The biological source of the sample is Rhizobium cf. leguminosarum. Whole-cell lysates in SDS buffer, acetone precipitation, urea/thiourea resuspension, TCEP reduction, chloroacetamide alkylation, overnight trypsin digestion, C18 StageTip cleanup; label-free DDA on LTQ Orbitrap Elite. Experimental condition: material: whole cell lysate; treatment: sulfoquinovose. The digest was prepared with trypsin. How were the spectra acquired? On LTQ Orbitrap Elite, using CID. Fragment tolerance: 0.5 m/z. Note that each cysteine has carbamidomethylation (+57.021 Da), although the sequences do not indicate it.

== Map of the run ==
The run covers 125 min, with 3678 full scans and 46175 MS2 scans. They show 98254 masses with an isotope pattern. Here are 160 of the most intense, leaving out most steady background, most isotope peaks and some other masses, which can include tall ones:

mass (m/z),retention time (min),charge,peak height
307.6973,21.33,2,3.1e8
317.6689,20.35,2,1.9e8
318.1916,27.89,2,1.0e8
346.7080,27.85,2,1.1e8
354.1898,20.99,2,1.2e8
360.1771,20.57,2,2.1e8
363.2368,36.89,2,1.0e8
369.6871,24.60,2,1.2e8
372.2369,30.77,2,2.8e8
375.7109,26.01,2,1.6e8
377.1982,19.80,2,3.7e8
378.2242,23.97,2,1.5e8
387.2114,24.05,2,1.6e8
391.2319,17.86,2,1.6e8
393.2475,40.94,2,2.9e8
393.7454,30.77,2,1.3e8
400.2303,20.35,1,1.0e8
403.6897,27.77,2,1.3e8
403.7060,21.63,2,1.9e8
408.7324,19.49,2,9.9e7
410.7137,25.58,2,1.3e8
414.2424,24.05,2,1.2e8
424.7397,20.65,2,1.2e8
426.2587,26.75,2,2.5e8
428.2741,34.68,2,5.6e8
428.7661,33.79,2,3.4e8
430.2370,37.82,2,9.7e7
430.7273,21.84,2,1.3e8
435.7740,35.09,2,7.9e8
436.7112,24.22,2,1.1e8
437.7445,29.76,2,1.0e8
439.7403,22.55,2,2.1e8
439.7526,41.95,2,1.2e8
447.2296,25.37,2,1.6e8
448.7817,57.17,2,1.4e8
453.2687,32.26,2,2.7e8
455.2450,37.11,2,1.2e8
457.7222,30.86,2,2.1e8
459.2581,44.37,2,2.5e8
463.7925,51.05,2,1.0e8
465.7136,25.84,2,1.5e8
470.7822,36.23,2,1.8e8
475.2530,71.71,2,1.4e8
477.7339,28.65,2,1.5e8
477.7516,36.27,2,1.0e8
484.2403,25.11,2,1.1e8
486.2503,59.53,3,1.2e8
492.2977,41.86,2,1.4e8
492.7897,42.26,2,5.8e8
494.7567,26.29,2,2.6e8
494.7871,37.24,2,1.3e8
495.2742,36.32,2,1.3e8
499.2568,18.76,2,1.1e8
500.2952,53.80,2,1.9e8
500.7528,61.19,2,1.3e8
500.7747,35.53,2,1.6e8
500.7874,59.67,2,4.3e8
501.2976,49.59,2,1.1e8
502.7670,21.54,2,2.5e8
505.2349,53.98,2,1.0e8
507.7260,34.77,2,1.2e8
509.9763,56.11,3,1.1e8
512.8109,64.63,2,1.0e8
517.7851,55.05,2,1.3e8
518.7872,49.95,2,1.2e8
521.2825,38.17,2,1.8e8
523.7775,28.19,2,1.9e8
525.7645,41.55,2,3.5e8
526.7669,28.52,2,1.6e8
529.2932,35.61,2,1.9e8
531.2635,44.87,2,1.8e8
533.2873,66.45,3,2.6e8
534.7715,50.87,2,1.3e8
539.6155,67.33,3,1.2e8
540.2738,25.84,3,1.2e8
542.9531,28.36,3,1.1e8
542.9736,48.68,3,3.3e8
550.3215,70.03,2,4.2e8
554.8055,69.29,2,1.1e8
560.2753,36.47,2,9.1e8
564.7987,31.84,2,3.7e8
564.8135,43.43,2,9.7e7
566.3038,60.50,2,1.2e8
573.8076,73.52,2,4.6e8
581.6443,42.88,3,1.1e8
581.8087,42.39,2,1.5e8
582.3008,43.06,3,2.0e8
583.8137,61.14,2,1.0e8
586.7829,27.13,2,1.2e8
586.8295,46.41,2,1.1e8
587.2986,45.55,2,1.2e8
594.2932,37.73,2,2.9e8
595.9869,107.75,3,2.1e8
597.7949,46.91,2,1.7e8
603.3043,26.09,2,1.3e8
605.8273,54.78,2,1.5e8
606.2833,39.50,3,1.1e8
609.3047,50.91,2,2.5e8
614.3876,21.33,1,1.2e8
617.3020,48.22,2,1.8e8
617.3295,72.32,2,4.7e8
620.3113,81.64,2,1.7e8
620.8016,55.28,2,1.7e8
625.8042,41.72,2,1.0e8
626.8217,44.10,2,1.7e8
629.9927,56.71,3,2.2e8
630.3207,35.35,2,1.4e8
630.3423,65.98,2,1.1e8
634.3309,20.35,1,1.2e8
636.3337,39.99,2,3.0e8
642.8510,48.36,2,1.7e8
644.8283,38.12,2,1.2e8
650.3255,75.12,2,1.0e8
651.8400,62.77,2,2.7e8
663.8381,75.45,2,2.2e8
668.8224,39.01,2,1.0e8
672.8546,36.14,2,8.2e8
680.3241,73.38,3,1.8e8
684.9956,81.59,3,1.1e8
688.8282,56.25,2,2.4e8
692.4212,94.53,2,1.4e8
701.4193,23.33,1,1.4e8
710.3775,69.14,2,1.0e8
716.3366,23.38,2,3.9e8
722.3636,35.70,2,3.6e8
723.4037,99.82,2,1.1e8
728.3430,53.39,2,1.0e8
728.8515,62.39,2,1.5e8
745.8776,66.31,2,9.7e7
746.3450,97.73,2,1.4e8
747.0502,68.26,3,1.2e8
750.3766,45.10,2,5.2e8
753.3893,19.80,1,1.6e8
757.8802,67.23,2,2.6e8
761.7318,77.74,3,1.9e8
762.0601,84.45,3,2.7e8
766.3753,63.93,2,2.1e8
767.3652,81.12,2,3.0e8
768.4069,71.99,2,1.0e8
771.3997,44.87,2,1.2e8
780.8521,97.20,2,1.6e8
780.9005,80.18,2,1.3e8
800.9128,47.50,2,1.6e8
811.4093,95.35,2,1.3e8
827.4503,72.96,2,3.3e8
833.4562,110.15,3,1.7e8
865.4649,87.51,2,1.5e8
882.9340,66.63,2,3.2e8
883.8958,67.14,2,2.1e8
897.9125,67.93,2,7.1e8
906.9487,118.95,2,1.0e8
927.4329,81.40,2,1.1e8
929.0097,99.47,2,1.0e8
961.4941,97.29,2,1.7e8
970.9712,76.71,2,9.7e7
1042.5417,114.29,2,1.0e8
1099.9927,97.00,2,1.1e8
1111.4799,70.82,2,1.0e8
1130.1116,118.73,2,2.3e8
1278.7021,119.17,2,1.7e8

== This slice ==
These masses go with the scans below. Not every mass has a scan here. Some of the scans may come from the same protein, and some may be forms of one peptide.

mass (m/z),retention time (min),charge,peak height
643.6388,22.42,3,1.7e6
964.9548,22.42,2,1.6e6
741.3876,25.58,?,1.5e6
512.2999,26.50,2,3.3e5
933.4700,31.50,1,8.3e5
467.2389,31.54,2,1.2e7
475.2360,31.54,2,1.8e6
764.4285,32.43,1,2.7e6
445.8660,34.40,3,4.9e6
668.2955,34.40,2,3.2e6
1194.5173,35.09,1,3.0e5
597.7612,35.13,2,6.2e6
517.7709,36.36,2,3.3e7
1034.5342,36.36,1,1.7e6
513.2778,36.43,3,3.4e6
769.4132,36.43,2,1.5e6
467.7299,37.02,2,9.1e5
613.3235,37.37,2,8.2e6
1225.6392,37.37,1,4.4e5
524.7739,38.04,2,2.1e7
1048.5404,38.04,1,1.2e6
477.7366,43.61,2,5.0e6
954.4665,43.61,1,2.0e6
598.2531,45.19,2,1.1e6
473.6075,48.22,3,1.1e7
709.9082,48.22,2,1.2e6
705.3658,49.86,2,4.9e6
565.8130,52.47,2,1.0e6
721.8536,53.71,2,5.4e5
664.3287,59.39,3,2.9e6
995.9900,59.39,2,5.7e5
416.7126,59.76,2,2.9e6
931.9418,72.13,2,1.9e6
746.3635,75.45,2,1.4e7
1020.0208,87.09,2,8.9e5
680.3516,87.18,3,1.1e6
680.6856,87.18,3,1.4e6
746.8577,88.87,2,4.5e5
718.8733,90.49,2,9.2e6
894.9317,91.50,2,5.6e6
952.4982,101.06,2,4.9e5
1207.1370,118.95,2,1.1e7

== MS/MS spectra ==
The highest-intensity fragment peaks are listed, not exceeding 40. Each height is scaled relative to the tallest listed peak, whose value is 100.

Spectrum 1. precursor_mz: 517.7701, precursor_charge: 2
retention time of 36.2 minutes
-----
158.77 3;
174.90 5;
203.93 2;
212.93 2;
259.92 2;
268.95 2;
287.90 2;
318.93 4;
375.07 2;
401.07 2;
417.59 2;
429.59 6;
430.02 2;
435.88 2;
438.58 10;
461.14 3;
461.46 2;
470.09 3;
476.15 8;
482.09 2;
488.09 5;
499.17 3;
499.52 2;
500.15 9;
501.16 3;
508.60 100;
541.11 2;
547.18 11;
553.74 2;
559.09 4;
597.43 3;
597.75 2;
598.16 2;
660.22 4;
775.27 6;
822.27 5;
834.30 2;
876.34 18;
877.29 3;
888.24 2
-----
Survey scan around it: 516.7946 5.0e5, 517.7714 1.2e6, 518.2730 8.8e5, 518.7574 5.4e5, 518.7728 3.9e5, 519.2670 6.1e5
First choice: SATDLASLEK
Probability: 99%
Next best: -
Ions assigned: 476.15 y4 | 547.18 y5 | 660.22 y6 | 775.27 y7 | 876.34 y8 | 438.58 y8^2+ | 375.07 b4 | 488.09 b5 | 559.09 b6 | 888.24 b9 | 470.09 b5-H2O | 541.11 b6-H2O | 508.60 precursor-H2O^2+ | 877.29 y8 13C

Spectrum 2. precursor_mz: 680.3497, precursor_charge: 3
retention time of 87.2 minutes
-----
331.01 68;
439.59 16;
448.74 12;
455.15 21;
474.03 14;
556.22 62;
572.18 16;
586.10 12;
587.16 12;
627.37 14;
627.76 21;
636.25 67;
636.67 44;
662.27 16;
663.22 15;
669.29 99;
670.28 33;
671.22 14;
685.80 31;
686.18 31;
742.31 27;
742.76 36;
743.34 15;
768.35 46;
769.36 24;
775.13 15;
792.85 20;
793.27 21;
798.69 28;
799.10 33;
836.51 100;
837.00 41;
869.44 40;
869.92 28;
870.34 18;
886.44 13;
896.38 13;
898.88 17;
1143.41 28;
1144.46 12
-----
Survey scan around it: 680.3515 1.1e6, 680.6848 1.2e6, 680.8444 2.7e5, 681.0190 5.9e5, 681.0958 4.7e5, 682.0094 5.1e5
First choice: DWGDLVKDDVQVITPNPK
Probability: 99%
Next best: -
Ions assigned: 455.15 y4 | 556.22 y5 | 669.29 y6 | 768.35 y7 | 896.38 y8 | 448.74 y8^2+ | 869.44 y16^2+ | 474.03 b4 | 587.16 b5 | 686.18 b6 | 1143.41 b10 | 572.18 b10^2+ | 636.25 b11^2+ | 685.80 b12^2+ | 742.76 b13^2+ | 793.27 b14^2+ | 898.88 b16^2+ | 627.37 b11-H2O^2+ | 331.01 a3 | 670.28 y6 13C | 769.36 y7 13C | 1144.46 b10 13C

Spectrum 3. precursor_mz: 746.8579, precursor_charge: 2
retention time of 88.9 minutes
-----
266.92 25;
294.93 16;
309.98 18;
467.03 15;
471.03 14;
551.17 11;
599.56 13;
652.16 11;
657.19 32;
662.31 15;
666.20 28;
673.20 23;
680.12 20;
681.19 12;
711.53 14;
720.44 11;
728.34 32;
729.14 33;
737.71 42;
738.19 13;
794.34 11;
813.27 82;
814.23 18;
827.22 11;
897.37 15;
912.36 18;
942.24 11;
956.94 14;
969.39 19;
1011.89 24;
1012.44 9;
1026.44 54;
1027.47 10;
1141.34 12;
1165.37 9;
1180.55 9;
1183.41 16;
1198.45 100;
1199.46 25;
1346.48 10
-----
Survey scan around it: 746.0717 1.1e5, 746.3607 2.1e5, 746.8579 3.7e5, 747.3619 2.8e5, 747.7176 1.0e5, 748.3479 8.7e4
First choice: FFGDGGVFDQIYK
Probability: 99%
Next best: -
Ions assigned: 309.98 y2 | 551.17 y4 | 666.20 y5 | 813.27 y6 | 912.36 y7 | 969.39 y8 | 1026.44 y9 | 1141.34 y10 | 1198.45 y11 | 673.20 y12^2+ | 294.93 b2 | 467.03 b4 | 680.12 b7 | 827.22 b8 | 942.24 b9 | 1183.41 b11 | 1346.48 b12 | 1165.37 b11-H2O | 652.16 a7 | 737.71 precursor-H2O^2+ | 814.23 y6 13C | 1027.47 y9 13C | 1199.46 y11 13C

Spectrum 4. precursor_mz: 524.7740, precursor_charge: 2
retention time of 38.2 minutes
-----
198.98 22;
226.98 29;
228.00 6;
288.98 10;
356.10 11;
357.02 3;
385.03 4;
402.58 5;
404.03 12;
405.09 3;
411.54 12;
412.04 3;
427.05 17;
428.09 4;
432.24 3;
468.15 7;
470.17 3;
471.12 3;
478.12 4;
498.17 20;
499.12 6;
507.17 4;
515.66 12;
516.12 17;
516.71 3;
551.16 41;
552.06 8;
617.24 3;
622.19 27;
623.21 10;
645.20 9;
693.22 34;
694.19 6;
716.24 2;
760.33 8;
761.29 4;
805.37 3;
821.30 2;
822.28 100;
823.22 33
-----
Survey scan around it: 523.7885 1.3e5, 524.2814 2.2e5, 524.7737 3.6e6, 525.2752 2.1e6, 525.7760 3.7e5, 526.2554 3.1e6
First choice: IIEAAFDNR
Probability: 99%
Next best: -
Ions assigned: 288.98 y2 | 404.03 y3 | 551.16 y4 | 622.19 y5 | 693.22 y6 | 822.28 y7 | 411.54 y7^2+ | 468.15 y8^2+ | 226.98 b2 | 356.10 b3 | 427.05 b4 | 498.17 b5 | 645.20 b6 | 760.33 b7 | 198.98 a2 | 470.17 a5 | 617.24 a6 | 515.66 precursor-H2O^2+ | 357.02 b3 13C | 405.09 y3 13C | 428.09 b4 13C | 499.12 b5 13C | 552.06 y4 13C | 623.21 y5 13C | 694.19 y6 13C | 761.29 b7 13C | 823.22 y7 13C

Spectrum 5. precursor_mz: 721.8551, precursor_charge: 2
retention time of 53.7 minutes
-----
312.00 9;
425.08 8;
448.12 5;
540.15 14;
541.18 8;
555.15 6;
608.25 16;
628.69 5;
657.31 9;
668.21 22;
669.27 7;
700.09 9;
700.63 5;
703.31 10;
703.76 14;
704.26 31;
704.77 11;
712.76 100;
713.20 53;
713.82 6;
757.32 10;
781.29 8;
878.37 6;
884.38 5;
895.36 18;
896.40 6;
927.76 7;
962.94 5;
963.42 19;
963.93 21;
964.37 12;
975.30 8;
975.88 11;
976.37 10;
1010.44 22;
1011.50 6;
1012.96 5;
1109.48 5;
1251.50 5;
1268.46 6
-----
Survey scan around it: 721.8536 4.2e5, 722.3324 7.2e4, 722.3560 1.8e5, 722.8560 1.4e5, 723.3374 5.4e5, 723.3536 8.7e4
First choice: no reliable match

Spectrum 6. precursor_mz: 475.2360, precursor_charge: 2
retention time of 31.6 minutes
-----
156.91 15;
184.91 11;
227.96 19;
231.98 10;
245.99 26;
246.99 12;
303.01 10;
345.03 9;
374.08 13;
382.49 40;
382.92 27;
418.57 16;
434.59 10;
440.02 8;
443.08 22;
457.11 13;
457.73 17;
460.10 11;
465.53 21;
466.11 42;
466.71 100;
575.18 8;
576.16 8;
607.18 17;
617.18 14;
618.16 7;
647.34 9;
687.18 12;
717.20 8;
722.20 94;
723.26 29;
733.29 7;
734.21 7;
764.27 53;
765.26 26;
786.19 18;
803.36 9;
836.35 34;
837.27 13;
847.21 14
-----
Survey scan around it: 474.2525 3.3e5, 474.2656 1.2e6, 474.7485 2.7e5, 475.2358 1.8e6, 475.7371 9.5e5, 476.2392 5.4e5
First choice: LNDM(ox)DVVK
Probability: 99%
Next best: -
Ions assigned: 245.99 y2 | 345.03 y3 | 460.10 y4 | 607.18 y5 | 722.20 y6 | 836.35 y7 | 418.57 y7^2+ | 227.96 b2 | 803.36 b7 | 443.08 y4-NH3 | 687.18 b6-NH3 | 786.19 b7-NH3 | 466.11 precursor-H2O^2+ | 723.26 y6 13C | 837.27 y7 13C

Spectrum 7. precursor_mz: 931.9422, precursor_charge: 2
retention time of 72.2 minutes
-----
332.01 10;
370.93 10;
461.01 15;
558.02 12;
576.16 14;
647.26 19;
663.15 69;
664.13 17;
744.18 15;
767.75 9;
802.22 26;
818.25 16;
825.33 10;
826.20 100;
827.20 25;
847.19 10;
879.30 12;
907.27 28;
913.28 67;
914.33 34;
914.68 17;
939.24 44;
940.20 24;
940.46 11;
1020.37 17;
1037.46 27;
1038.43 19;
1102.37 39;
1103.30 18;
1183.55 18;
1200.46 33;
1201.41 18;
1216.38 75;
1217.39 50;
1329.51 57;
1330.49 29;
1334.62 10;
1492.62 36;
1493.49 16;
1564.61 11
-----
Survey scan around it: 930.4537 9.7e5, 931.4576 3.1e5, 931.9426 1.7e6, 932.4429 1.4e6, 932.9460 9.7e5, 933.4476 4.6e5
First choice: VAEAYLNYLYSDEGQK
Probability: 99%
Next best: -
Ions assigned: 332.01 y3 | 576.16 y5 | 663.15 y6 | 826.20 y7 | 939.24 y8 | 1102.37 y9 | 1216.38 y10 | 1329.51 y11 | 1492.62 y12 | 370.93 b4 | 647.26 b6 | 1037.46 b9 | 1200.46 b10 | 744.18 b7-NH3 | 907.27 b8-NH3 | 1020.37 b9-NH3 | 1183.55 b10-NH3 | 461.01 y4 or y8-H2O^2+ | 664.13 y6 13C | 827.20 y7 13C | 940.20 y8 13C | 1038.43 b9 13C | 1103.30 y9 13C | 1201.41 b10 13C | 1217.39 y10 13C | 1330.49 y11 13C | 1493.49 y12 13C

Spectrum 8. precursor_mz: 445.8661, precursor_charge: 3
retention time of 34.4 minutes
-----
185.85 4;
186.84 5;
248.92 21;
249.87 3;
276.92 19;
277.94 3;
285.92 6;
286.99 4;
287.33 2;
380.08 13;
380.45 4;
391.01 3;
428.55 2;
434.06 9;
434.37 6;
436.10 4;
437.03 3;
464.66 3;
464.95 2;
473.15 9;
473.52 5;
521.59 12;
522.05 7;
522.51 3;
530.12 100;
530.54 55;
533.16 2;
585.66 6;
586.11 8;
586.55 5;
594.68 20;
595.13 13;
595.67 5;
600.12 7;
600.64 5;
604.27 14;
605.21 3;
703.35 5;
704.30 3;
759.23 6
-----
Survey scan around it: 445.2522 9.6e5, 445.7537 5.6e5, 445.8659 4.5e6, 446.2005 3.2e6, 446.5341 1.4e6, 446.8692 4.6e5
First choice: FENWGENHFR
Probability: 99%
Next best: -
Ions assigned: 759.23 y6 | 380.08 y6^2+ | 473.15 y7^2+ | 530.12 y8^2+ | 594.68 y9^2+ | 276.92 b2 | 521.59 y8-H2O^2+ or y8-NH3^2+ | 586.11 y9-H2O^2+ or y9-NH3^2+

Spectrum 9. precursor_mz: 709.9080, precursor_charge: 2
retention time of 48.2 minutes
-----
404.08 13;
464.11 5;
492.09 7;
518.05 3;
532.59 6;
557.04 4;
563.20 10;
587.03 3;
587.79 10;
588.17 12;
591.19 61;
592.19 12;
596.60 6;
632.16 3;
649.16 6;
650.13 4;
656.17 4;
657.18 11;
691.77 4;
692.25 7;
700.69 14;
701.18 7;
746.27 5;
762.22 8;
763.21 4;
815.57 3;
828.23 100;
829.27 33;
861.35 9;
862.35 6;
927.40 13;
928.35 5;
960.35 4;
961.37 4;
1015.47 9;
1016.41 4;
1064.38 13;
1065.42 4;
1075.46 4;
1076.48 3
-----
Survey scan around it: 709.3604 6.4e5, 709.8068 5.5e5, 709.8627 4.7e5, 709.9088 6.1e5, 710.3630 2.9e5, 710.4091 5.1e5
First choice: LLQHVPVLDTGAR
Probability: 99%
Next best: -
Ions assigned: 404.08 y4 | 632.16 y6 | 828.23 y8 | 927.40 y9 | 1064.38 y10 | 492.09 b4 | 591.19 b5 | 1015.47 b9 | 563.20 a5 | 587.79 y11-H2O^2+ or b11^2+ | 700.69 precursor-H2O^2+ | 592.19 b5 13C | 829.27 y8 13C | 928.35 y9 13C | 1016.41 b9 13C | 1065.42 y10 13C

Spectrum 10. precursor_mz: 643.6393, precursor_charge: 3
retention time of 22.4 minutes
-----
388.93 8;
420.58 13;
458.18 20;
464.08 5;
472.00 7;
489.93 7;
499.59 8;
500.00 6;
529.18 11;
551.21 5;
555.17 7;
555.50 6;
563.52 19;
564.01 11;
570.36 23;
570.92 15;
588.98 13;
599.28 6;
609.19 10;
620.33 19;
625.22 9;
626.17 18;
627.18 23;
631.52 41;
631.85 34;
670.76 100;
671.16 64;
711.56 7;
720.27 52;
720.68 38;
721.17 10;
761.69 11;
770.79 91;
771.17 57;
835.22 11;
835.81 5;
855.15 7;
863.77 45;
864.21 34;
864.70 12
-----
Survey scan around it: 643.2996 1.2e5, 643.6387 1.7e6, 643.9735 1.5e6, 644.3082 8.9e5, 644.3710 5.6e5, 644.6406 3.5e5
First choice: DSGETVTIQASHGGSGAQAR
Probability: 99%
Next best: -
Ions assigned: 464.08 y10^2+ | 499.59 y11^2+ | 564.01 y12^2+ | 620.33 y13^2+ | 720.27 y15^2+ | 770.79 y16^2+ | 835.22 y17^2+ | 863.77 y18^2+ | 388.93 b4 | 711.56 y15-H2O^2+ | 670.76 b14^2+ or y14^2+

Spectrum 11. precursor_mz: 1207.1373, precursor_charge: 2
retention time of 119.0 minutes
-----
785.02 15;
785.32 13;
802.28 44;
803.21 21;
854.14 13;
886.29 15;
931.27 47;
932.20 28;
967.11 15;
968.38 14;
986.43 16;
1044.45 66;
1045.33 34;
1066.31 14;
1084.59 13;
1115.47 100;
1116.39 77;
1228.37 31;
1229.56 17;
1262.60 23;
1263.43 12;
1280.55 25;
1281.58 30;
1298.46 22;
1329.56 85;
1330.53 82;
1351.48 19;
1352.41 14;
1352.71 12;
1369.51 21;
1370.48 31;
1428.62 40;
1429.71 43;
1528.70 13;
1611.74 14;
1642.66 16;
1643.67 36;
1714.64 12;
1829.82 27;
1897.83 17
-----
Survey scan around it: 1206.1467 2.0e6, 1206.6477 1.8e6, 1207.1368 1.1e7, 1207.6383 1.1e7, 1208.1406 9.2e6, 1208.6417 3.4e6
First choice: SVIDGLDADVVTLALEGDIDAIAK
Probability: 90%
Next best: -
Ions assigned: 802.28 y8 | 931.27 y9 | 1044.45 y10 | 1115.47 y11 | 1228.37 y12 | 1329.56 y13 | 1428.62 y14 | 1642.66 y16 | 886.29 b9 | 1298.46 b13 | 1369.51 b14 | 1611.74 b16 | 785.32 y8-NH3 | 1066.31 b11-H2O | 1280.55 b13-H2O | 1351.48 b14-H2O | 803.21 y8 13C | 932.20 y9 13C | 1045.33 y10 13C | 1116.39 y11 13C | 1229.56 y12 13C | 1330.53 y13 13C | 1352.41 b14-H2O 13C | 1429.71 y14 13C

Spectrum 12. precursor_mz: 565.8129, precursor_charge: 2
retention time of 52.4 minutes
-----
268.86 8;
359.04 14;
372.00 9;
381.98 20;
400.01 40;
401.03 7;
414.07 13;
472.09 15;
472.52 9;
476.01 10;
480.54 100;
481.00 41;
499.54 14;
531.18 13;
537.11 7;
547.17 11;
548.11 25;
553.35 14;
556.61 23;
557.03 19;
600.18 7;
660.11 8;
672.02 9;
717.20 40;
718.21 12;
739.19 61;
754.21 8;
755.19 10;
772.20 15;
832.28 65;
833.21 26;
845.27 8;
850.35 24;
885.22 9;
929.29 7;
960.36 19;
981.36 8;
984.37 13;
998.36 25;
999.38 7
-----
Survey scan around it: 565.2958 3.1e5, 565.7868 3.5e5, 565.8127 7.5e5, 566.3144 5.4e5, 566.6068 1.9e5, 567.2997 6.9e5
First choice: GIKDWGDLVK
Probability: 99%
Next best: -
Ions assigned: 531.18 y5 | 717.20 y6 | 832.28 y7 | 960.36 y8 | 480.54 y8^2+ | 537.11 y9^2+ | 414.07 b4 | 600.18 b5 | 772.20 b7 | 885.22 b8 | 984.37 b9 | 754.21 b7-H2O | 755.19 b7-NH3 | 359.04 y3 or y6^2+ | 556.61 precursor-H2O^2+ | 718.21 y6 13C | 833.21 y7 13C

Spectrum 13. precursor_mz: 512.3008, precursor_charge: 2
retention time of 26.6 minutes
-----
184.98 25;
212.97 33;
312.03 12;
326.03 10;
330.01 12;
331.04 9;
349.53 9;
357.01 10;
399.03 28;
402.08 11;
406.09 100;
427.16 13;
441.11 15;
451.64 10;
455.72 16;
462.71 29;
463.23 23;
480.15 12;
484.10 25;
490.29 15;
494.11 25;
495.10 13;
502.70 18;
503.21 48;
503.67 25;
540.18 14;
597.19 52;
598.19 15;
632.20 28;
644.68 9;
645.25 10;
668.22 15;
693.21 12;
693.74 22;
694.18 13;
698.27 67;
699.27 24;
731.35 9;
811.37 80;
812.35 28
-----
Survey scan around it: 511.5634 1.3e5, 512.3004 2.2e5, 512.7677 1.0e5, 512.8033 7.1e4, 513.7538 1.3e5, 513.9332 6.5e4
First choice: IVITGVEHR
Probability: 99%
Next best: -
Ions assigned: 312.03 y2 | 441.11 y3 | 540.18 y4 | 597.19 y5 | 698.27 y6 | 811.37 y7 | 406.09 y7^2+ | 455.72 y8^2+ | 212.97 b2 | 326.03 b3 | 427.16 b4 | 484.10 b5 | 184.98 a2 | 503.21 precursor-H2O^2+ | 598.19 y5 13C | 699.27 y6 13C | 812.35 y7 13C

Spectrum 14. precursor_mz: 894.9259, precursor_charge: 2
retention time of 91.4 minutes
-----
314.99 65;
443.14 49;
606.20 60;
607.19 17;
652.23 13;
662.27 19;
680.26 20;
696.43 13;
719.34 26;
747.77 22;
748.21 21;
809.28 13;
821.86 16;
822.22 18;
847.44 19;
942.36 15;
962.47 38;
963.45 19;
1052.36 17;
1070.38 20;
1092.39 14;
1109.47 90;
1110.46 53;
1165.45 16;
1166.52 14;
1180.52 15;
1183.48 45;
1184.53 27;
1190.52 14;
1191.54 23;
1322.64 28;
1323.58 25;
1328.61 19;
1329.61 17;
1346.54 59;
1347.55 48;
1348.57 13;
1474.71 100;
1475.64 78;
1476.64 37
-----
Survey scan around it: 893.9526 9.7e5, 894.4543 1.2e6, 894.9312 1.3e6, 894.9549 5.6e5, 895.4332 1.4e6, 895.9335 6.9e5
Relative to scan 3, this peptide measures about 296.14 Da heavier. Recurring here: that scan's b7, b9, b11 and b12. Shifted by that mass: scan 3's y2 to 606.20 (y5 here), y4 to 847.44 (y7 here), y5 to 962.47 (y8 here), y6 to 1109.47 (y9 here), y9 to 1322.64 (y12 here).
First choice: FFGDGGVFDQIYKPAQ
Probability: 90%
Next best: -
Ions assigned: 314.99 y3 | 443.14 y4 | 606.20 y5 | 719.34 y6 | 847.44 y7 | 962.47 y8 | 1109.47 y9 | 1322.64 y12 | 747.77 y14^2+ | 680.26 b7 | 942.36 b9 | 1070.38 b10 | 1183.48 b11 | 1346.54 b12 | 1474.71 b13 | 1092.39 y9-NH3 | 1190.52 y10-H2O | 1191.54 y10-NH3 | 662.27 b7-H2O | 809.28 b8-H2O | 1052.36 b10-H2O | 1165.45 b11-H2O | 1328.61 b12-H2O | 652.23 a7 | 821.86 b15^2+ or y15^2+ | 607.19 y5 13C | 963.45 y8 13C | 1110.46 y9 13C | 1166.52 b11-H2O 13C | 1184.53 b11 13C | 1323.58 y12 13C | 1329.61 b12-H2O 13C | 1347.55 b12 13C | 1475.64 b13 13C

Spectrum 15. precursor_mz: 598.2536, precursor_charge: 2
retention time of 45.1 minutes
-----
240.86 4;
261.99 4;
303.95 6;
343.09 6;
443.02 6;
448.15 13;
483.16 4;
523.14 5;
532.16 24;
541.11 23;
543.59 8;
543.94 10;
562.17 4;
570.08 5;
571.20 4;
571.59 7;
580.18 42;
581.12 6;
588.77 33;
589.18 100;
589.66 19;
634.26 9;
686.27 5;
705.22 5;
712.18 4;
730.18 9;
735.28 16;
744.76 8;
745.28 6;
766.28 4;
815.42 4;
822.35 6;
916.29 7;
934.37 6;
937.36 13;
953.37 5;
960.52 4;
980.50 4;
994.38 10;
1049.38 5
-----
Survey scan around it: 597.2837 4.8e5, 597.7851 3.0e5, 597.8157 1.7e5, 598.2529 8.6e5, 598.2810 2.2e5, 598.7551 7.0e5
First choice: GGSGN(deam)STWWDK
Probability: 99%
Next best: -
Ions assigned: 261.99 y2 | 448.15 y3 | 634.26 y4 | 735.28 y5 | 822.35 y6 | 937.36 y7 | 994.38 y8 | 541.11 y9^2+ | 562.17 b7 | 934.37 b9 | 1049.38 b10 | 532.16 y9-H2O^2+ | 443.02 b6-H2O | 730.18 b8-H2O | 916.29 b9-H2O | 589.18 precursor-H2O^2+

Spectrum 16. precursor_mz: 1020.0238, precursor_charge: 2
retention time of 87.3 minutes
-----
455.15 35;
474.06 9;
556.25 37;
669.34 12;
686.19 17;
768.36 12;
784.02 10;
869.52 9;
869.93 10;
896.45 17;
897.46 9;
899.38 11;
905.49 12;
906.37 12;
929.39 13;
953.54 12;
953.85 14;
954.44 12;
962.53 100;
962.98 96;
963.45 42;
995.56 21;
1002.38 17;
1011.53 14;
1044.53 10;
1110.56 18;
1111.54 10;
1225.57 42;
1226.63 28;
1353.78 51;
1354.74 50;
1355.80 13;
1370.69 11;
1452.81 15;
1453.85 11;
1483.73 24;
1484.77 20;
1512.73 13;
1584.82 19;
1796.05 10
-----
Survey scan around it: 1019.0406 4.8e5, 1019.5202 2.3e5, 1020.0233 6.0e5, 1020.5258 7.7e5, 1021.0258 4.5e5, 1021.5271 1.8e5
Same neutral mass as scan 2, at another charge and at about the same time. Recurring here: scan 2's b4, b6, y4, y5, y6, y7, y8 and y16^2+.
First choice: DWGDLVKDDVQVITPNPK
Probability: 99%
Next best: -
Ions assigned: 455.15 y4 | 556.25 y5 | 669.34 y6 | 768.36 y7 | 896.45 y8 | 995.56 y9 | 1110.56 y10 | 1225.57 y11 | 1353.78 y12 | 1452.81 y13 | 869.93 y16^2+ | 962.53 y17^2+ | 474.06 b4 | 686.19 b6 | 929.39 b8 | 1044.53 b9 | 1370.69 b12 | 1483.73 b13 | 1584.82 b14 | 953.54 y17-H2O^2+ | 897.46 y8 13C | 1111.54 y10 13C | 1226.63 y11 13C | 1354.74 y12 13C | 1453.85 y13 13C | 1484.77 b13 13C

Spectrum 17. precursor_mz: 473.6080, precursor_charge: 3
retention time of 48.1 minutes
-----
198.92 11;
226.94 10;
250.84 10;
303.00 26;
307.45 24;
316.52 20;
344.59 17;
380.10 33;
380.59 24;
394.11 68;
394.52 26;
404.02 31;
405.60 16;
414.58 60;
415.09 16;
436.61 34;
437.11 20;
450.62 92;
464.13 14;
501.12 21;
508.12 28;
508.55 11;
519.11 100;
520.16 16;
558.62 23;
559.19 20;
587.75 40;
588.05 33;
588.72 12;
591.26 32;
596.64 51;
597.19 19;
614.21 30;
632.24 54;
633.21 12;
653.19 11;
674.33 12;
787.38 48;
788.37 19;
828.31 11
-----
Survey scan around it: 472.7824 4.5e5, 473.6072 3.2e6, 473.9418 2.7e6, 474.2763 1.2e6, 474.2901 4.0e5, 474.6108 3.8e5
The same neutral mass as scan 9, in a different charge state and at about the same time. Recurring here: scan 9's b5, y4, y6 and y8.
First choice: LLQHVPVLDTGAR
Probability: 99%
Next best: -
Ions assigned: 303.00 y3 | 404.02 y4 | 519.11 y5 | 632.24 y6 | 316.52 y6^2+ | 828.31 y8 | 414.58 y8^2+ | 464.13 y9^2+ | 596.64 y11^2+ | 653.19 y12^2+ | 226.94 b2 | 591.26 b5 | 344.59 b6^2+ | 787.38 b7 | 394.11 b7^2+ | 450.62 b8^2+ | 508.12 b9^2+ | 558.62 b10^2+ | 587.75 b11^2+ | 501.12 y5-H2O | 405.60 y8-H2O^2+ | 520.16 y5 13C | 633.21 y6 13C | 788.37 b7 13C

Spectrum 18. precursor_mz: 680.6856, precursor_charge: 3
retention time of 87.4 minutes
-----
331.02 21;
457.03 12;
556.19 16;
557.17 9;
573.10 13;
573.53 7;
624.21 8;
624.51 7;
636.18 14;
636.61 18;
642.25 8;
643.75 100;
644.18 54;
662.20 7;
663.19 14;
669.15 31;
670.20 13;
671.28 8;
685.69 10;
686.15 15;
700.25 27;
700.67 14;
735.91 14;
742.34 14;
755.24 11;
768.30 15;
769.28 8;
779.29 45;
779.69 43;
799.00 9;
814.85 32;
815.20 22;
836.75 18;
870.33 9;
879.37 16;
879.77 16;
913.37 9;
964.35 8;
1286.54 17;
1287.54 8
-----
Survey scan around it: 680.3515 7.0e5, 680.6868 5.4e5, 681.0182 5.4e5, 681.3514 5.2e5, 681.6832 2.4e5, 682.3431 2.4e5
First choice: DWGDLVKDDVQVITPNPK picked at isotope +1
Probability: 70%
Next best: something unlisted, 30%
Ions assigned: 556.19 y5 | 669.15 y6 | 768.30 y7 | 642.25 y17^3+ | 686.15 b6 | 636.18 b11^2+ | 685.69 b12^2+ | 742.34 b13^2+ | 879.37 y8-NH3 | 331.02 a3 | 670.20 y6 13C | 769.28 y7 13C

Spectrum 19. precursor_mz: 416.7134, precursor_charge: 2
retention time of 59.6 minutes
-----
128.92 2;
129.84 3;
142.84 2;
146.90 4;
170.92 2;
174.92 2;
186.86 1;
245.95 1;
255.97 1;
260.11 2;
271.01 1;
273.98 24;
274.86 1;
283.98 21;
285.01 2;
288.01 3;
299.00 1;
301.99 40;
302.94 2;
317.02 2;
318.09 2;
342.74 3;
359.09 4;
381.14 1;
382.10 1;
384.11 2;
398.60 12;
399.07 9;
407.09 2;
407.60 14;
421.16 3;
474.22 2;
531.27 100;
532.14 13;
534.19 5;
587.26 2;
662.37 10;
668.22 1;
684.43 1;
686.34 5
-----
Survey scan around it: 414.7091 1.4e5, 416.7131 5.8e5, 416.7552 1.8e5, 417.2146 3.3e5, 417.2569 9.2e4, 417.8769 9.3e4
Compared with scan 12, the neutral mass is about 298.20 Da lighter. The peaks in common include that scan's y5. Shifted by that mass: that scan's b5 to 301.99 (b2 here), b9 to 686.34 (b6 here).
First choice: DWGDLVK
Probability: 99%
Next best: -
Ions assigned: 146.90 y1 | 531.27 y5 | 301.99 b2 | 686.34 b6 | 283.98 b2-H2O | 273.98 a2 | 407.60 precursor-H2O^2+ | 532.14 y5 13C

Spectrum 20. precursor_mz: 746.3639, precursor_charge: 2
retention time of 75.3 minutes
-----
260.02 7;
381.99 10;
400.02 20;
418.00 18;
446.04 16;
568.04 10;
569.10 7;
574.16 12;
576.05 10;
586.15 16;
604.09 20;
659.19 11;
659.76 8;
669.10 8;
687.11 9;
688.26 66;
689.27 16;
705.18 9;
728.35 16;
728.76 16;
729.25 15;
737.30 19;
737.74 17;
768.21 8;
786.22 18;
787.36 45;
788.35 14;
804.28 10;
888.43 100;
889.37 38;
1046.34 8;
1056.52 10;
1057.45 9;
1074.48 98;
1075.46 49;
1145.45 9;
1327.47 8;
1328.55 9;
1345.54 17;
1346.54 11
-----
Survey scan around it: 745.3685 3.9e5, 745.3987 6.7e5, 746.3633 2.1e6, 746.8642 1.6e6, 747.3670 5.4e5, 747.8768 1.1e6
First choice: SSDGAWTVNQWLK
Probability: 99%
Next best: -
Ions assigned: 260.02 y2 | 446.04 y3 | 574.16 y4 | 688.26 y5 | 787.36 y6 | 888.43 y7 | 1074.48 y8 | 1145.45 y9 | 659.19 y11^2+ | 418.00 b5 | 604.09 b6 | 705.18 b7 | 804.28 b8 | 1046.34 b10 | 1345.54 b12 | 1056.52 y8-H2O | 400.02 b5-H2O | 586.15 b6-H2O | 687.11 b7-H2O | 786.22 b8-H2O | 1327.47 b12-H2O | 1328.55 b12-NH3 | 737.30 precursor-H2O^2+ | 689.27 y5 13C | 788.35 y6 13C | 889.37 y7 13C | 1075.46 y8 13C | 1346.54 b12 13C

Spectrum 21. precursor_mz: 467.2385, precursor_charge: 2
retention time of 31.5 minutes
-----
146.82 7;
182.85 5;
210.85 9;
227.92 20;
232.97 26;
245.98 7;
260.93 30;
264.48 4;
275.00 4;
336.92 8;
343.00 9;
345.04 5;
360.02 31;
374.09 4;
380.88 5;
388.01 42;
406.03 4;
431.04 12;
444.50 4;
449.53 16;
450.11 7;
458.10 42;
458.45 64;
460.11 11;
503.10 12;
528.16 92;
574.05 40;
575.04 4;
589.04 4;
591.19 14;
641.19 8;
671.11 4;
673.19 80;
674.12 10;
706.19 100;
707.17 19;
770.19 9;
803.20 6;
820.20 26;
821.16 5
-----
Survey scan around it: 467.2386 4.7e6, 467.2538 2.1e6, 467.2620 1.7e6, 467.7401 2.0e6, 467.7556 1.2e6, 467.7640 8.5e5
Compared with scan 6, the neutral mass is about 16.00 Da lighter. Shared peaks include scan 6's b2, y2, y3 and y4. Shifted by that mass: scan 6's y5 to 591.19, y6 to 706.19, y7 to 820.20.
First choice: LNDMDVVK
Probability: 99%
Next best: -
Ions assigned: 146.82 y1 | 245.98 y2 | 345.04 y3 | 460.11 y4 | 591.19 y5 | 706.19 y6 | 820.20 y7 | 227.92 b2 | 343.00 b3 | 589.04 b5 | 803.20 y7-NH3 | 210.85 b2-NH3 | 671.11 b6-NH3 | 770.19 b7-NH3 | 458.45 precursor-H2O^2+ | 707.17 y6 13C | 821.16 y7 13C

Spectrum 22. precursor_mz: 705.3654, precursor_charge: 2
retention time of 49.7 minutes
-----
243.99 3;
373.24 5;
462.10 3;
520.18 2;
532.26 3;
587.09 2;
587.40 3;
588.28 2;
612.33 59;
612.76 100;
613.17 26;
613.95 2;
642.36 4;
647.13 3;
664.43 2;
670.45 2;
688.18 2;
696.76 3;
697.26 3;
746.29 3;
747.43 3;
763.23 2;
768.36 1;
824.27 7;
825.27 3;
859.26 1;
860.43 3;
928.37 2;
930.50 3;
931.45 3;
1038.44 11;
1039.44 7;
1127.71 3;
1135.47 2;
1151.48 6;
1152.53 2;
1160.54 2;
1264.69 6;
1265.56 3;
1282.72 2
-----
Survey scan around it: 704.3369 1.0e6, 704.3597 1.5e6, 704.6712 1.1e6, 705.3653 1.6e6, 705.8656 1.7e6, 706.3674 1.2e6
First choice: ADPPVAIVDGNVDK
Probability: 90%
Next best: -
Ions assigned: 532.26 y5 | 647.13 y6 | 746.29 y7 | 930.50 y9 | 612.76 y12^2+ | 664.43 b7 | 763.23 b8 | 243.99 y2-H2O | 462.10 b5-H2O | 860.43 b9-H2O

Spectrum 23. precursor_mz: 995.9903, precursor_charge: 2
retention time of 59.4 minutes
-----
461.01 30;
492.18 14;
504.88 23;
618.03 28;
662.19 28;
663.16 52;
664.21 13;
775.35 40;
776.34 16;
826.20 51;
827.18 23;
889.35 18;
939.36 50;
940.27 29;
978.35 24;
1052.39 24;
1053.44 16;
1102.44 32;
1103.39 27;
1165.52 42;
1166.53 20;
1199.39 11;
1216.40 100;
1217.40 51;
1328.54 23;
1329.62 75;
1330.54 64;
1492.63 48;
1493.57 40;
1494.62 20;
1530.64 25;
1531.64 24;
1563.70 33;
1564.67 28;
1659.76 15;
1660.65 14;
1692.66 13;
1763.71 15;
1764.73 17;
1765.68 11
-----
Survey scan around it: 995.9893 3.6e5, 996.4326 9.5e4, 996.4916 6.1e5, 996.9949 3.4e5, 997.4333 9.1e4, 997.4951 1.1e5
Relative to scan 7, the neutral mass is about 128.10 Da heavier. The peaks in common include scan 7's y6, y7, y8, y9, y10, y11 and y12. Moved by the same mass: scan 7's b6 to 775.35 (b7 here), b9 to 1165.52 (b10 here), b10 to 1328.54 (b11 here).
First choice: KVAEAYLNYLYSDEGQK
Probability: 99%
Next best: -
Ions assigned: 461.01 y4 | 663.16 y6 | 826.20 y7 | 939.36 y8 | 1102.44 y9 | 1216.40 y10 | 1329.62 y11 | 1492.63 y12 | 1563.70 y13 | 1692.66 y14 | 1763.71 y15 | 662.19 b6 | 775.35 b7 | 889.35 b8 | 1052.39 b9 | 1165.52 b10 | 1328.54 b11 | 1530.64 b13 | 1659.76 b14 | 1199.39 y10-NH3 | 664.21 y6 13C | 776.34 b7 13C | 827.18 y7 13C | 940.27 y8 13C | 1053.44 b9 13C | 1103.39 y9 13C | 1166.53 b10 13C | 1217.40 y10 13C | 1330.54 y11 13C | 1493.57 y12 13C | 1531.64 b13 13C | 1564.67 y13 13C | 1660.65 b14 13C | 1764.73 y15 13C

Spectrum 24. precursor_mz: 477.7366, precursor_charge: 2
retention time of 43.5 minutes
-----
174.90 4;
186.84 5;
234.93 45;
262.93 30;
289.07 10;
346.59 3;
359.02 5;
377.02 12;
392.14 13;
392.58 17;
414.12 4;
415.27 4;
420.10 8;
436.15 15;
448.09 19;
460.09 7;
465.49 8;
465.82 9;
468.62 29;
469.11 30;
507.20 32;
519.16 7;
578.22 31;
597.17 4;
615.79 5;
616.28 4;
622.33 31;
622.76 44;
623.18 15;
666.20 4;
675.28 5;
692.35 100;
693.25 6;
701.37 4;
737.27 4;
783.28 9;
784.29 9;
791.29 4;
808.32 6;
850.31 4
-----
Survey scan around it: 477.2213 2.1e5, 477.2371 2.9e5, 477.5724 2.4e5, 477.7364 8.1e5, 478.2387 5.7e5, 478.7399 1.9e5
First choice: DFNAAFAAK
Probability: 99%
Next best: -
Ions assigned: 289.07 y3 | 436.15 y4 | 507.20 y5 | 578.22 y6 | 692.35 y7 | 346.59 y7^2+ | 262.93 b2 | 377.02 b3 | 448.09 b4 | 519.16 b5 | 666.20 b6 | 737.27 b7 | 808.32 b8 | 675.28 y7-NH3 | 359.02 b3-H2O | 791.29 b8-NH3 | 234.93 a2 | 469.11 precursor-H2O^2+ | 693.25 y7 13C

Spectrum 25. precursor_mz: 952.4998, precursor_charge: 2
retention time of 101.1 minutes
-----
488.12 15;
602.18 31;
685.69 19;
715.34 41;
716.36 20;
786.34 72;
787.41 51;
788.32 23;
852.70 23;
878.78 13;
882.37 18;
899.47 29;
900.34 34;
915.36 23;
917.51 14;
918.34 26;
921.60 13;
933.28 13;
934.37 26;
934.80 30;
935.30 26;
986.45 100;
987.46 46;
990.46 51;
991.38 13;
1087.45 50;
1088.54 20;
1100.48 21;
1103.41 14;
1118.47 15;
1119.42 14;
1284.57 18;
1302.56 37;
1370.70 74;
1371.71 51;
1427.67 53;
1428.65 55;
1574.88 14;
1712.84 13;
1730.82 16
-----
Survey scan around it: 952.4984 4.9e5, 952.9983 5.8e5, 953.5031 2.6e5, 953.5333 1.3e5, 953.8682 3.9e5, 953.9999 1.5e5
First choice: VTEFGPWTSIALNDVVR
Probability: 99%
Next best: -
Ions assigned: 488.12 y4 | 602.18 y5 | 715.34 y6 | 786.34 y7 | 899.47 y8 | 986.45 y9 | 1087.45 y10 | 1370.70 y12 | 685.69 y12^2+ | 1427.67 y13 | 1574.88 y14 | 918.34 b8 | 1118.47 b10 | 1302.56 b12 | 882.37 y8-NH3 | 900.34 b8-H2O | 1100.48 b10-H2O | 1284.57 b12-H2O | 1712.84 b16-NH3 | 716.36 y6 13C | 987.46 y9 13C | 1088.54 y10 13C | 1371.71 y12 13C | 1428.65 y13 13C

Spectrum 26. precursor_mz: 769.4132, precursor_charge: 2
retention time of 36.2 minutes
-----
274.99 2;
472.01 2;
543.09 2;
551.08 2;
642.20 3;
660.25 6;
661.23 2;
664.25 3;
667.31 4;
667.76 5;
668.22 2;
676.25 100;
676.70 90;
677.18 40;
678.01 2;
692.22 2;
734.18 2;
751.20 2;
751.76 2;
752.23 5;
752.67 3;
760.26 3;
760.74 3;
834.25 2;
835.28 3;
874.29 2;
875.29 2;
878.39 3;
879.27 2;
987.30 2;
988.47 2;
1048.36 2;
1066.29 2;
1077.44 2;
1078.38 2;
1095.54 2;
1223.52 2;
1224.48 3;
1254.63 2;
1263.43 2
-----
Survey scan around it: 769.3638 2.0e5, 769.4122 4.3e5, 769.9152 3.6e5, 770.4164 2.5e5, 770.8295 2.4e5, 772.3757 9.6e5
First choice: ADPPVAIVDGNVDKK
Probability: 99%
Next best: -
Ions assigned: 660.25 y6 | 676.25 y13^2+ | 551.08 b6 | 664.25 b7 | 878.39 b9 | 642.20 y6-H2O | 667.31 y13-H2O^2+ | 760.26 precursor-H2O^2+ | 661.23 y6 13C

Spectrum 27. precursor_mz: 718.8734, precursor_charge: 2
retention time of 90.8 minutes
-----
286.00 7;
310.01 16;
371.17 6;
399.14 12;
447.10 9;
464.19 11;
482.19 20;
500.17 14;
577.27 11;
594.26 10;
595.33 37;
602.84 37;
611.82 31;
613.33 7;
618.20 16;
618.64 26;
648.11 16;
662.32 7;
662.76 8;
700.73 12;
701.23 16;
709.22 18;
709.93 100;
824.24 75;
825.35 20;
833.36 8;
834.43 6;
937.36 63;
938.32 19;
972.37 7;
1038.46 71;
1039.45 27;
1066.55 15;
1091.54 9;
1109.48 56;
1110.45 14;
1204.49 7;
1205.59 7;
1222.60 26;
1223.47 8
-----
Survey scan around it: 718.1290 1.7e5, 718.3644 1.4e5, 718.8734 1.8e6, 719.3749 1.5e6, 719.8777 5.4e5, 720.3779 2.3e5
First choice: LTLATIDDFGGWK
Probability: 99%
Next best: -
Ions assigned: 447.10 y4 | 594.26 y5 | 709.22 y6 | 824.24 y7 | 937.36 y8 | 1038.46 y9 | 1109.48 y10 | 1222.60 y11 | 611.82 y11^2+ | 662.76 y12^2+ | 399.14 b4 | 500.17 b5 | 613.33 b6 | 577.27 y5-NH3 | 1204.49 y11-H2O | 602.84 y11-H2O^2+ | 310.01 b3-H2O | 482.19 b5-H2O | 595.33 b6-H2O | 972.37 b9-H2O | 371.17 a4 | 709.93 precursor-H2O^2+ | 938.32 y8 13C | 1039.45 y9 13C | 1110.45 y10 13C | 1223.47 y11 13C

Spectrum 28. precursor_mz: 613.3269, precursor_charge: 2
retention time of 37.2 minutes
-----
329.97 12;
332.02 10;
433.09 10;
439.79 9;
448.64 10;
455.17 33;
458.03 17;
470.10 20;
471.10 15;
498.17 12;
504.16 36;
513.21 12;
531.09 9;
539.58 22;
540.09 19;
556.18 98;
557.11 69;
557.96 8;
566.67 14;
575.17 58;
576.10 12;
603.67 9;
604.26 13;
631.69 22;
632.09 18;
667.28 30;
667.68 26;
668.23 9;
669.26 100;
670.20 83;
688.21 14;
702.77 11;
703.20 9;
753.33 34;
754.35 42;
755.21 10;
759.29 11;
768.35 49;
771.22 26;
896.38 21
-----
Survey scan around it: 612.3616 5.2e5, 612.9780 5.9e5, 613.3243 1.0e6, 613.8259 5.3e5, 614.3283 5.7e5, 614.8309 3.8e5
Compared with scan 2, this peptide measures about 813.39 Da lighter. Recurring here: that scan's y4, y5, y6, y7, y8 and y8^2+. Shifted by that mass: scan 2's b10 to 329.97 (b3 here).
First choice: DDVQVITPNPK
Probability: 99%
Next best: -
Ions assigned: 455.17 y4 | 556.18 y5 | 669.26 y6 | 768.35 y7 | 896.38 y8 | 448.64 y8^2+ | 498.17 y9^2+ | 329.97 b3 | 458.03 b4 | 771.22 b7 | 540.09 b5-NH3 | 604.26 precursor-H2O^2+

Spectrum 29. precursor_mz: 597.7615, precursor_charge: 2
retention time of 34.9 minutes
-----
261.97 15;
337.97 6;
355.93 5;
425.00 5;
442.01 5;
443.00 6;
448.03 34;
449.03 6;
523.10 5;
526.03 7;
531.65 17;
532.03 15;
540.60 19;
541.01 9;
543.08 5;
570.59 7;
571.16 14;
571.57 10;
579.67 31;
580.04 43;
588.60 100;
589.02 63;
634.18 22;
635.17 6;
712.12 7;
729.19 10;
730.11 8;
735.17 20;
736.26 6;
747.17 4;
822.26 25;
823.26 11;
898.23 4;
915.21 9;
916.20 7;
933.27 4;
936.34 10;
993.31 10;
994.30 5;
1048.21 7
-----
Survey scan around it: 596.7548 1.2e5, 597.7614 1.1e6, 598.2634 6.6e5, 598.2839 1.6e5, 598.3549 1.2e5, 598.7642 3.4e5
Against scan 15, the neutral mass is about 0.98 Da lighter. Recurring here: that scan's y2, y3, y4, y5 and y6.
First choice: GGSGNSTWWDK
Probability: 99%
Next best: -
Ions assigned: 261.97 y2 | 448.03 y3 | 634.18 y4 | 735.17 y5 | 822.26 y6 | 936.34 y7 | 993.31 y8 | 540.60 y9^2+ | 747.17 b8 | 933.27 b9 | 1048.21 b10 | 531.65 y9-H2O^2+ | 355.93 b5-NH3 | 442.01 b6-H2O | 443.00 b6-NH3 | 543.08 b7-H2O | 729.19 b8-H2O | 915.21 b9-H2O | 588.60 precursor-H2O^2+ | 449.03 y3 13C | 635.17 y4 13C | 736.26 y5 13C | 823.26 y6 13C | 994.30 y8 13C

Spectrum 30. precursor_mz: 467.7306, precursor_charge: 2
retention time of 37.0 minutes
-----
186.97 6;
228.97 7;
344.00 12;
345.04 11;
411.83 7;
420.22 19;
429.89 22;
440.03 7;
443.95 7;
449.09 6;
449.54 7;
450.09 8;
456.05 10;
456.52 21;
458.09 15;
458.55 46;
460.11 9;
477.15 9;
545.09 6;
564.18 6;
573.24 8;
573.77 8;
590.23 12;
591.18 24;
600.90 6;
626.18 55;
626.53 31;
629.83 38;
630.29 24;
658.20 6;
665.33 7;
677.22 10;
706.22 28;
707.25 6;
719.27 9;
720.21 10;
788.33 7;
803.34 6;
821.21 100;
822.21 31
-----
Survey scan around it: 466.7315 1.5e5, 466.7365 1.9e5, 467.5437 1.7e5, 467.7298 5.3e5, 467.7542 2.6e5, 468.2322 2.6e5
Compared with scan 21, the neutral mass is about 0.98 Da heavier. Shared peaks include scan 21's y4, y5 and y6.
First choice: LN(deam)DMDVVK
Probability: 99%
Next best: -
Ions assigned: 460.11 y4 | 591.18 y5 | 706.22 y6 | 821.21 y7 | 228.97 b2 | 344.00 b3 | 590.23 b5 | 788.33 b7 | 573.24 y5-H2O | 803.34 y7-H2O | 458.55 precursor-H2O^2+ | 707.25 y6 13C | 822.21 y7 13C

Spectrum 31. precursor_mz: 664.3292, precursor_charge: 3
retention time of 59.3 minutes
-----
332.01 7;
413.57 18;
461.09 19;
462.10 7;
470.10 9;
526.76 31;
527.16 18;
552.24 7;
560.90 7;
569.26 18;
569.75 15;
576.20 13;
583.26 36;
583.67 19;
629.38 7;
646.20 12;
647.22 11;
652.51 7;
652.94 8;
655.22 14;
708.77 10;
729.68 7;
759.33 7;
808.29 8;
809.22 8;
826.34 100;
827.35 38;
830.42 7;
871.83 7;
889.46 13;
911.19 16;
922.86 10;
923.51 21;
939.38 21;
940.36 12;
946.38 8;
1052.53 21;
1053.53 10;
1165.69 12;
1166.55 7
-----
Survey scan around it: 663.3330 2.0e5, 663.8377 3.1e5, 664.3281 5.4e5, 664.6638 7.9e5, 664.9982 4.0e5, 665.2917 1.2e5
Same neutral mass as scan 23, in a different charge state and at about the same time. Recurring here: that scan's b8, b9, b10, y7 and y8.
First choice: KVAEAYLNYLYSDEGQK
Probability: 90%
Next best: -
Ions assigned: 576.20 y5 | 826.34 y7 | 939.38 y8 | 470.10 y8^2+ | 552.24 y9^2+ | 889.46 b8 | 1052.53 b9 | 526.76 b9^2+ | 1165.69 b10 | 583.26 b10^2+ | 708.77 b12^2+ | 830.42 b14^2+ | 646.20 y6-NH3 | 808.29 y7-H2O | 922.86 b16^2+ or y16-H2O^2+ | 827.35 y7 13C | 940.36 y8 13C | 1053.53 b9 13C | 1166.55 b10 13C

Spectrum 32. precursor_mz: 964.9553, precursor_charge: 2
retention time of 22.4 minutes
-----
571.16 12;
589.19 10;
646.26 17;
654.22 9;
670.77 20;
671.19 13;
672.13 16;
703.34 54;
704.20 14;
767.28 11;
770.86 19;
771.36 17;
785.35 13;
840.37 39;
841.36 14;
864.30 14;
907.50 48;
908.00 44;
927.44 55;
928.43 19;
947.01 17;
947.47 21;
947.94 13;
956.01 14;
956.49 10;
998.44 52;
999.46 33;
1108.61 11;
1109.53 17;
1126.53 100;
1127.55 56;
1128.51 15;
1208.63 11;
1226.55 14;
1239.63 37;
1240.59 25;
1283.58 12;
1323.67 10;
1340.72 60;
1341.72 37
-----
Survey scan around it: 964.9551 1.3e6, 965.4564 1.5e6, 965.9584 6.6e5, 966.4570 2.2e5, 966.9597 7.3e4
First choice: DSGETVTIQASHGGSGAQAR
Probability: 99%
Next best: -
Ions assigned: 646.26 y7 | 703.34 y8 | 840.37 y9 | 927.44 y10 | 998.44 y11 | 1126.53 y12 | 1239.63 y13 | 1340.72 y14 | 770.86 y16^2+ | 907.50 y19^2+ | 1226.55 b12 | 1283.58 b13 | 1109.53 y12-NH3 | 571.16 b6-H2O | 785.35 b8-H2O | 1208.63 b12-H2O | 589.19 b6 or y6 | 670.77 y14^2+ or b14^2+ | 1323.67 y14-NH3 or b14-NH3 | 956.01 precursor-H2O^2+ | 704.20 y8 13C | 841.36 y9 13C | 928.43 y10 13C | 999.46 y11 13C | 1127.55 y12 13C | 1240.59 y13 13C | 1341.72 y14 13C

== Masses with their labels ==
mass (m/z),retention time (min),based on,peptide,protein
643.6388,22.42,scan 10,DSGETVTIQASHGGSGAQAR,Sulfate transporter subunit (A0A179BW01)
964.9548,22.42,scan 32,DSGETVTIQASHGGSGAQAR,Sulfate transporter subunit (A0A179BW01)
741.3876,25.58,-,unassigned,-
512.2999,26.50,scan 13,IVITGVEHR,mcpB
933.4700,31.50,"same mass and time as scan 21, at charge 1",LNDMDVVK,dapD
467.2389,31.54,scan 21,LNDMDVVK,dapD
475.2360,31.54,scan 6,LNDM(ox)DVVK,dapD
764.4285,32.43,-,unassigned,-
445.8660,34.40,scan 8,FENWGENHFR,dapD
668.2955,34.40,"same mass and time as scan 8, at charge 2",FENWGENHFR,dapD
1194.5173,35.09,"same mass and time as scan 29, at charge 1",GGSGNSTWWDK,dapD
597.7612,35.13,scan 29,GGSGNSTWWDK,dapD
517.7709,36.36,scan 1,SATDLASLEK,dapD
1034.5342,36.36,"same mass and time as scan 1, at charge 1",SATDLASLEK,dapD
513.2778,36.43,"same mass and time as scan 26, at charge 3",ADPPVAIVDGNVDKK,Sulfate transporter subunit (A0A179BW01)
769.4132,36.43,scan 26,ADPPVAIVDGNVDKK,Sulfate transporter subunit (A0A179BW01)
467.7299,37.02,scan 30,LN(deam)DMDVVK,dapD
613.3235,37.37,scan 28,DDVQVITPNPK,Sulfate transporter subunit (A0A179BW01)
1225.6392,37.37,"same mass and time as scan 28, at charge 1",DDVQVITPNPK,Sulfate transporter subunit (A0A179BW01)
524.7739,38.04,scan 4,IIEAAFDNR,dapD
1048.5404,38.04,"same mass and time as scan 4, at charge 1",IIEAAFDNR,dapD
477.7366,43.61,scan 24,DFNAAFAAK,Sulfate transporter subunit (A0A179BW01)
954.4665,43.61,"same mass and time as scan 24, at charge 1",DFNAAFAAK,Sulfate transporter subunit (A0A179BW01)
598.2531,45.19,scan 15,GGSGN(deam)STWWDK,dapD
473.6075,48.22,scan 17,LLQHVPVLDTGAR,Sulfate transporter subunit (A0A179BW01)
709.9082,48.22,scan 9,LLQHVPVLDTGAR,Sulfate transporter subunit (A0A179BW01)
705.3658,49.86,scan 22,ADPPVAIVDGNVDK,Sulfate transporter subunit (A0A179BW01)
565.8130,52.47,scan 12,GIKDWGDLVK,Sulfate transporter subunit (A0A179BW01)
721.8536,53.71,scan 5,unassigned,-
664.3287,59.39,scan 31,KVAEAYLNYLYSDEGQK,Sulfate transporter subunit (A0A179BW01)
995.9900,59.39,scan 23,KVAEAYLNYLYSDEGQK,Sulfate transporter subunit (A0A179BW01)
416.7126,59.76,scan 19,DWGDLVK,Sulfate transporter subunit (A0A179BW01)
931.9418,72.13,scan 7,VAEAYLNYLYSDEGQK,Sulfate transporter subunit (A0A179BW01)
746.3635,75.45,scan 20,SSDGAWTVNQWLK,dapD
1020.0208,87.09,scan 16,DWGDLVKDDVQVITPNPK,Sulfate transporter subunit (A0A179BW01)
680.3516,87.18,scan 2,DWGDLVKDDVQVITPNPK,Sulfate transporter subunit (A0A179BW01)
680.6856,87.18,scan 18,DWGDLVKDDVQVITPNPK picked at isotope +1 (uncertain),"Sulfate transporter subunit (A0A179BW01), if the peptide is right"
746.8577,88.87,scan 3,FFGDGGVFDQIYK,Sulfate transporter subunit (A0A179BW01)
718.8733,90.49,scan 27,LTLATIDDFGGWK,Sulfate transporter subunit (A0A179BW01)
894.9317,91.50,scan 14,FFGDGGVFDQIYKPAQ,Sulfate transporter subunit (A0A179BW01)
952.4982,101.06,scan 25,VTEFGPWTSIALNDVVR,mcpB
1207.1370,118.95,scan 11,SVIDGLDADVVTLALEGDIDAIAK,Sulfate transporter subunit (A0A179BW01)

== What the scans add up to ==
- Scans 1, 4, 6, 8, 15, 20, 21, 29 and 30: 6 peptides of 2,3,4,5-tetrahydropyridine-2,6-dicarboxylate N-succinyltransferase (dapD, A0A7Y2R310, Rhizobium laguerreae). These scans cover residues 2-20, 53-65, 74-92 and 97-106 of its 286 residues.
- Scans 2, 3, 7, 9, 10, 11, 12, 14, 16, 17, 19, 22, 23, 24, 26, 27, 28, 31 and 32: 15 peptides of Sulfate transporter subunit (A4U53_00120, A0A179BW01, Rhizobium leguminosarum). These scans cover residues 47-55, 59-102, 137-157, 191-203, 248-262, 266-282, 308-320 and 326-341 of its 341 residues. Scan 18 may belong here too.
- Scans 13 and 25: 2 peptides of Putative methyl accepting chemotaxis protein (mcpB, O30965, Rhizobium leguminosarum). These scans cover residues 141-157 and 342-350 of its 715 residues.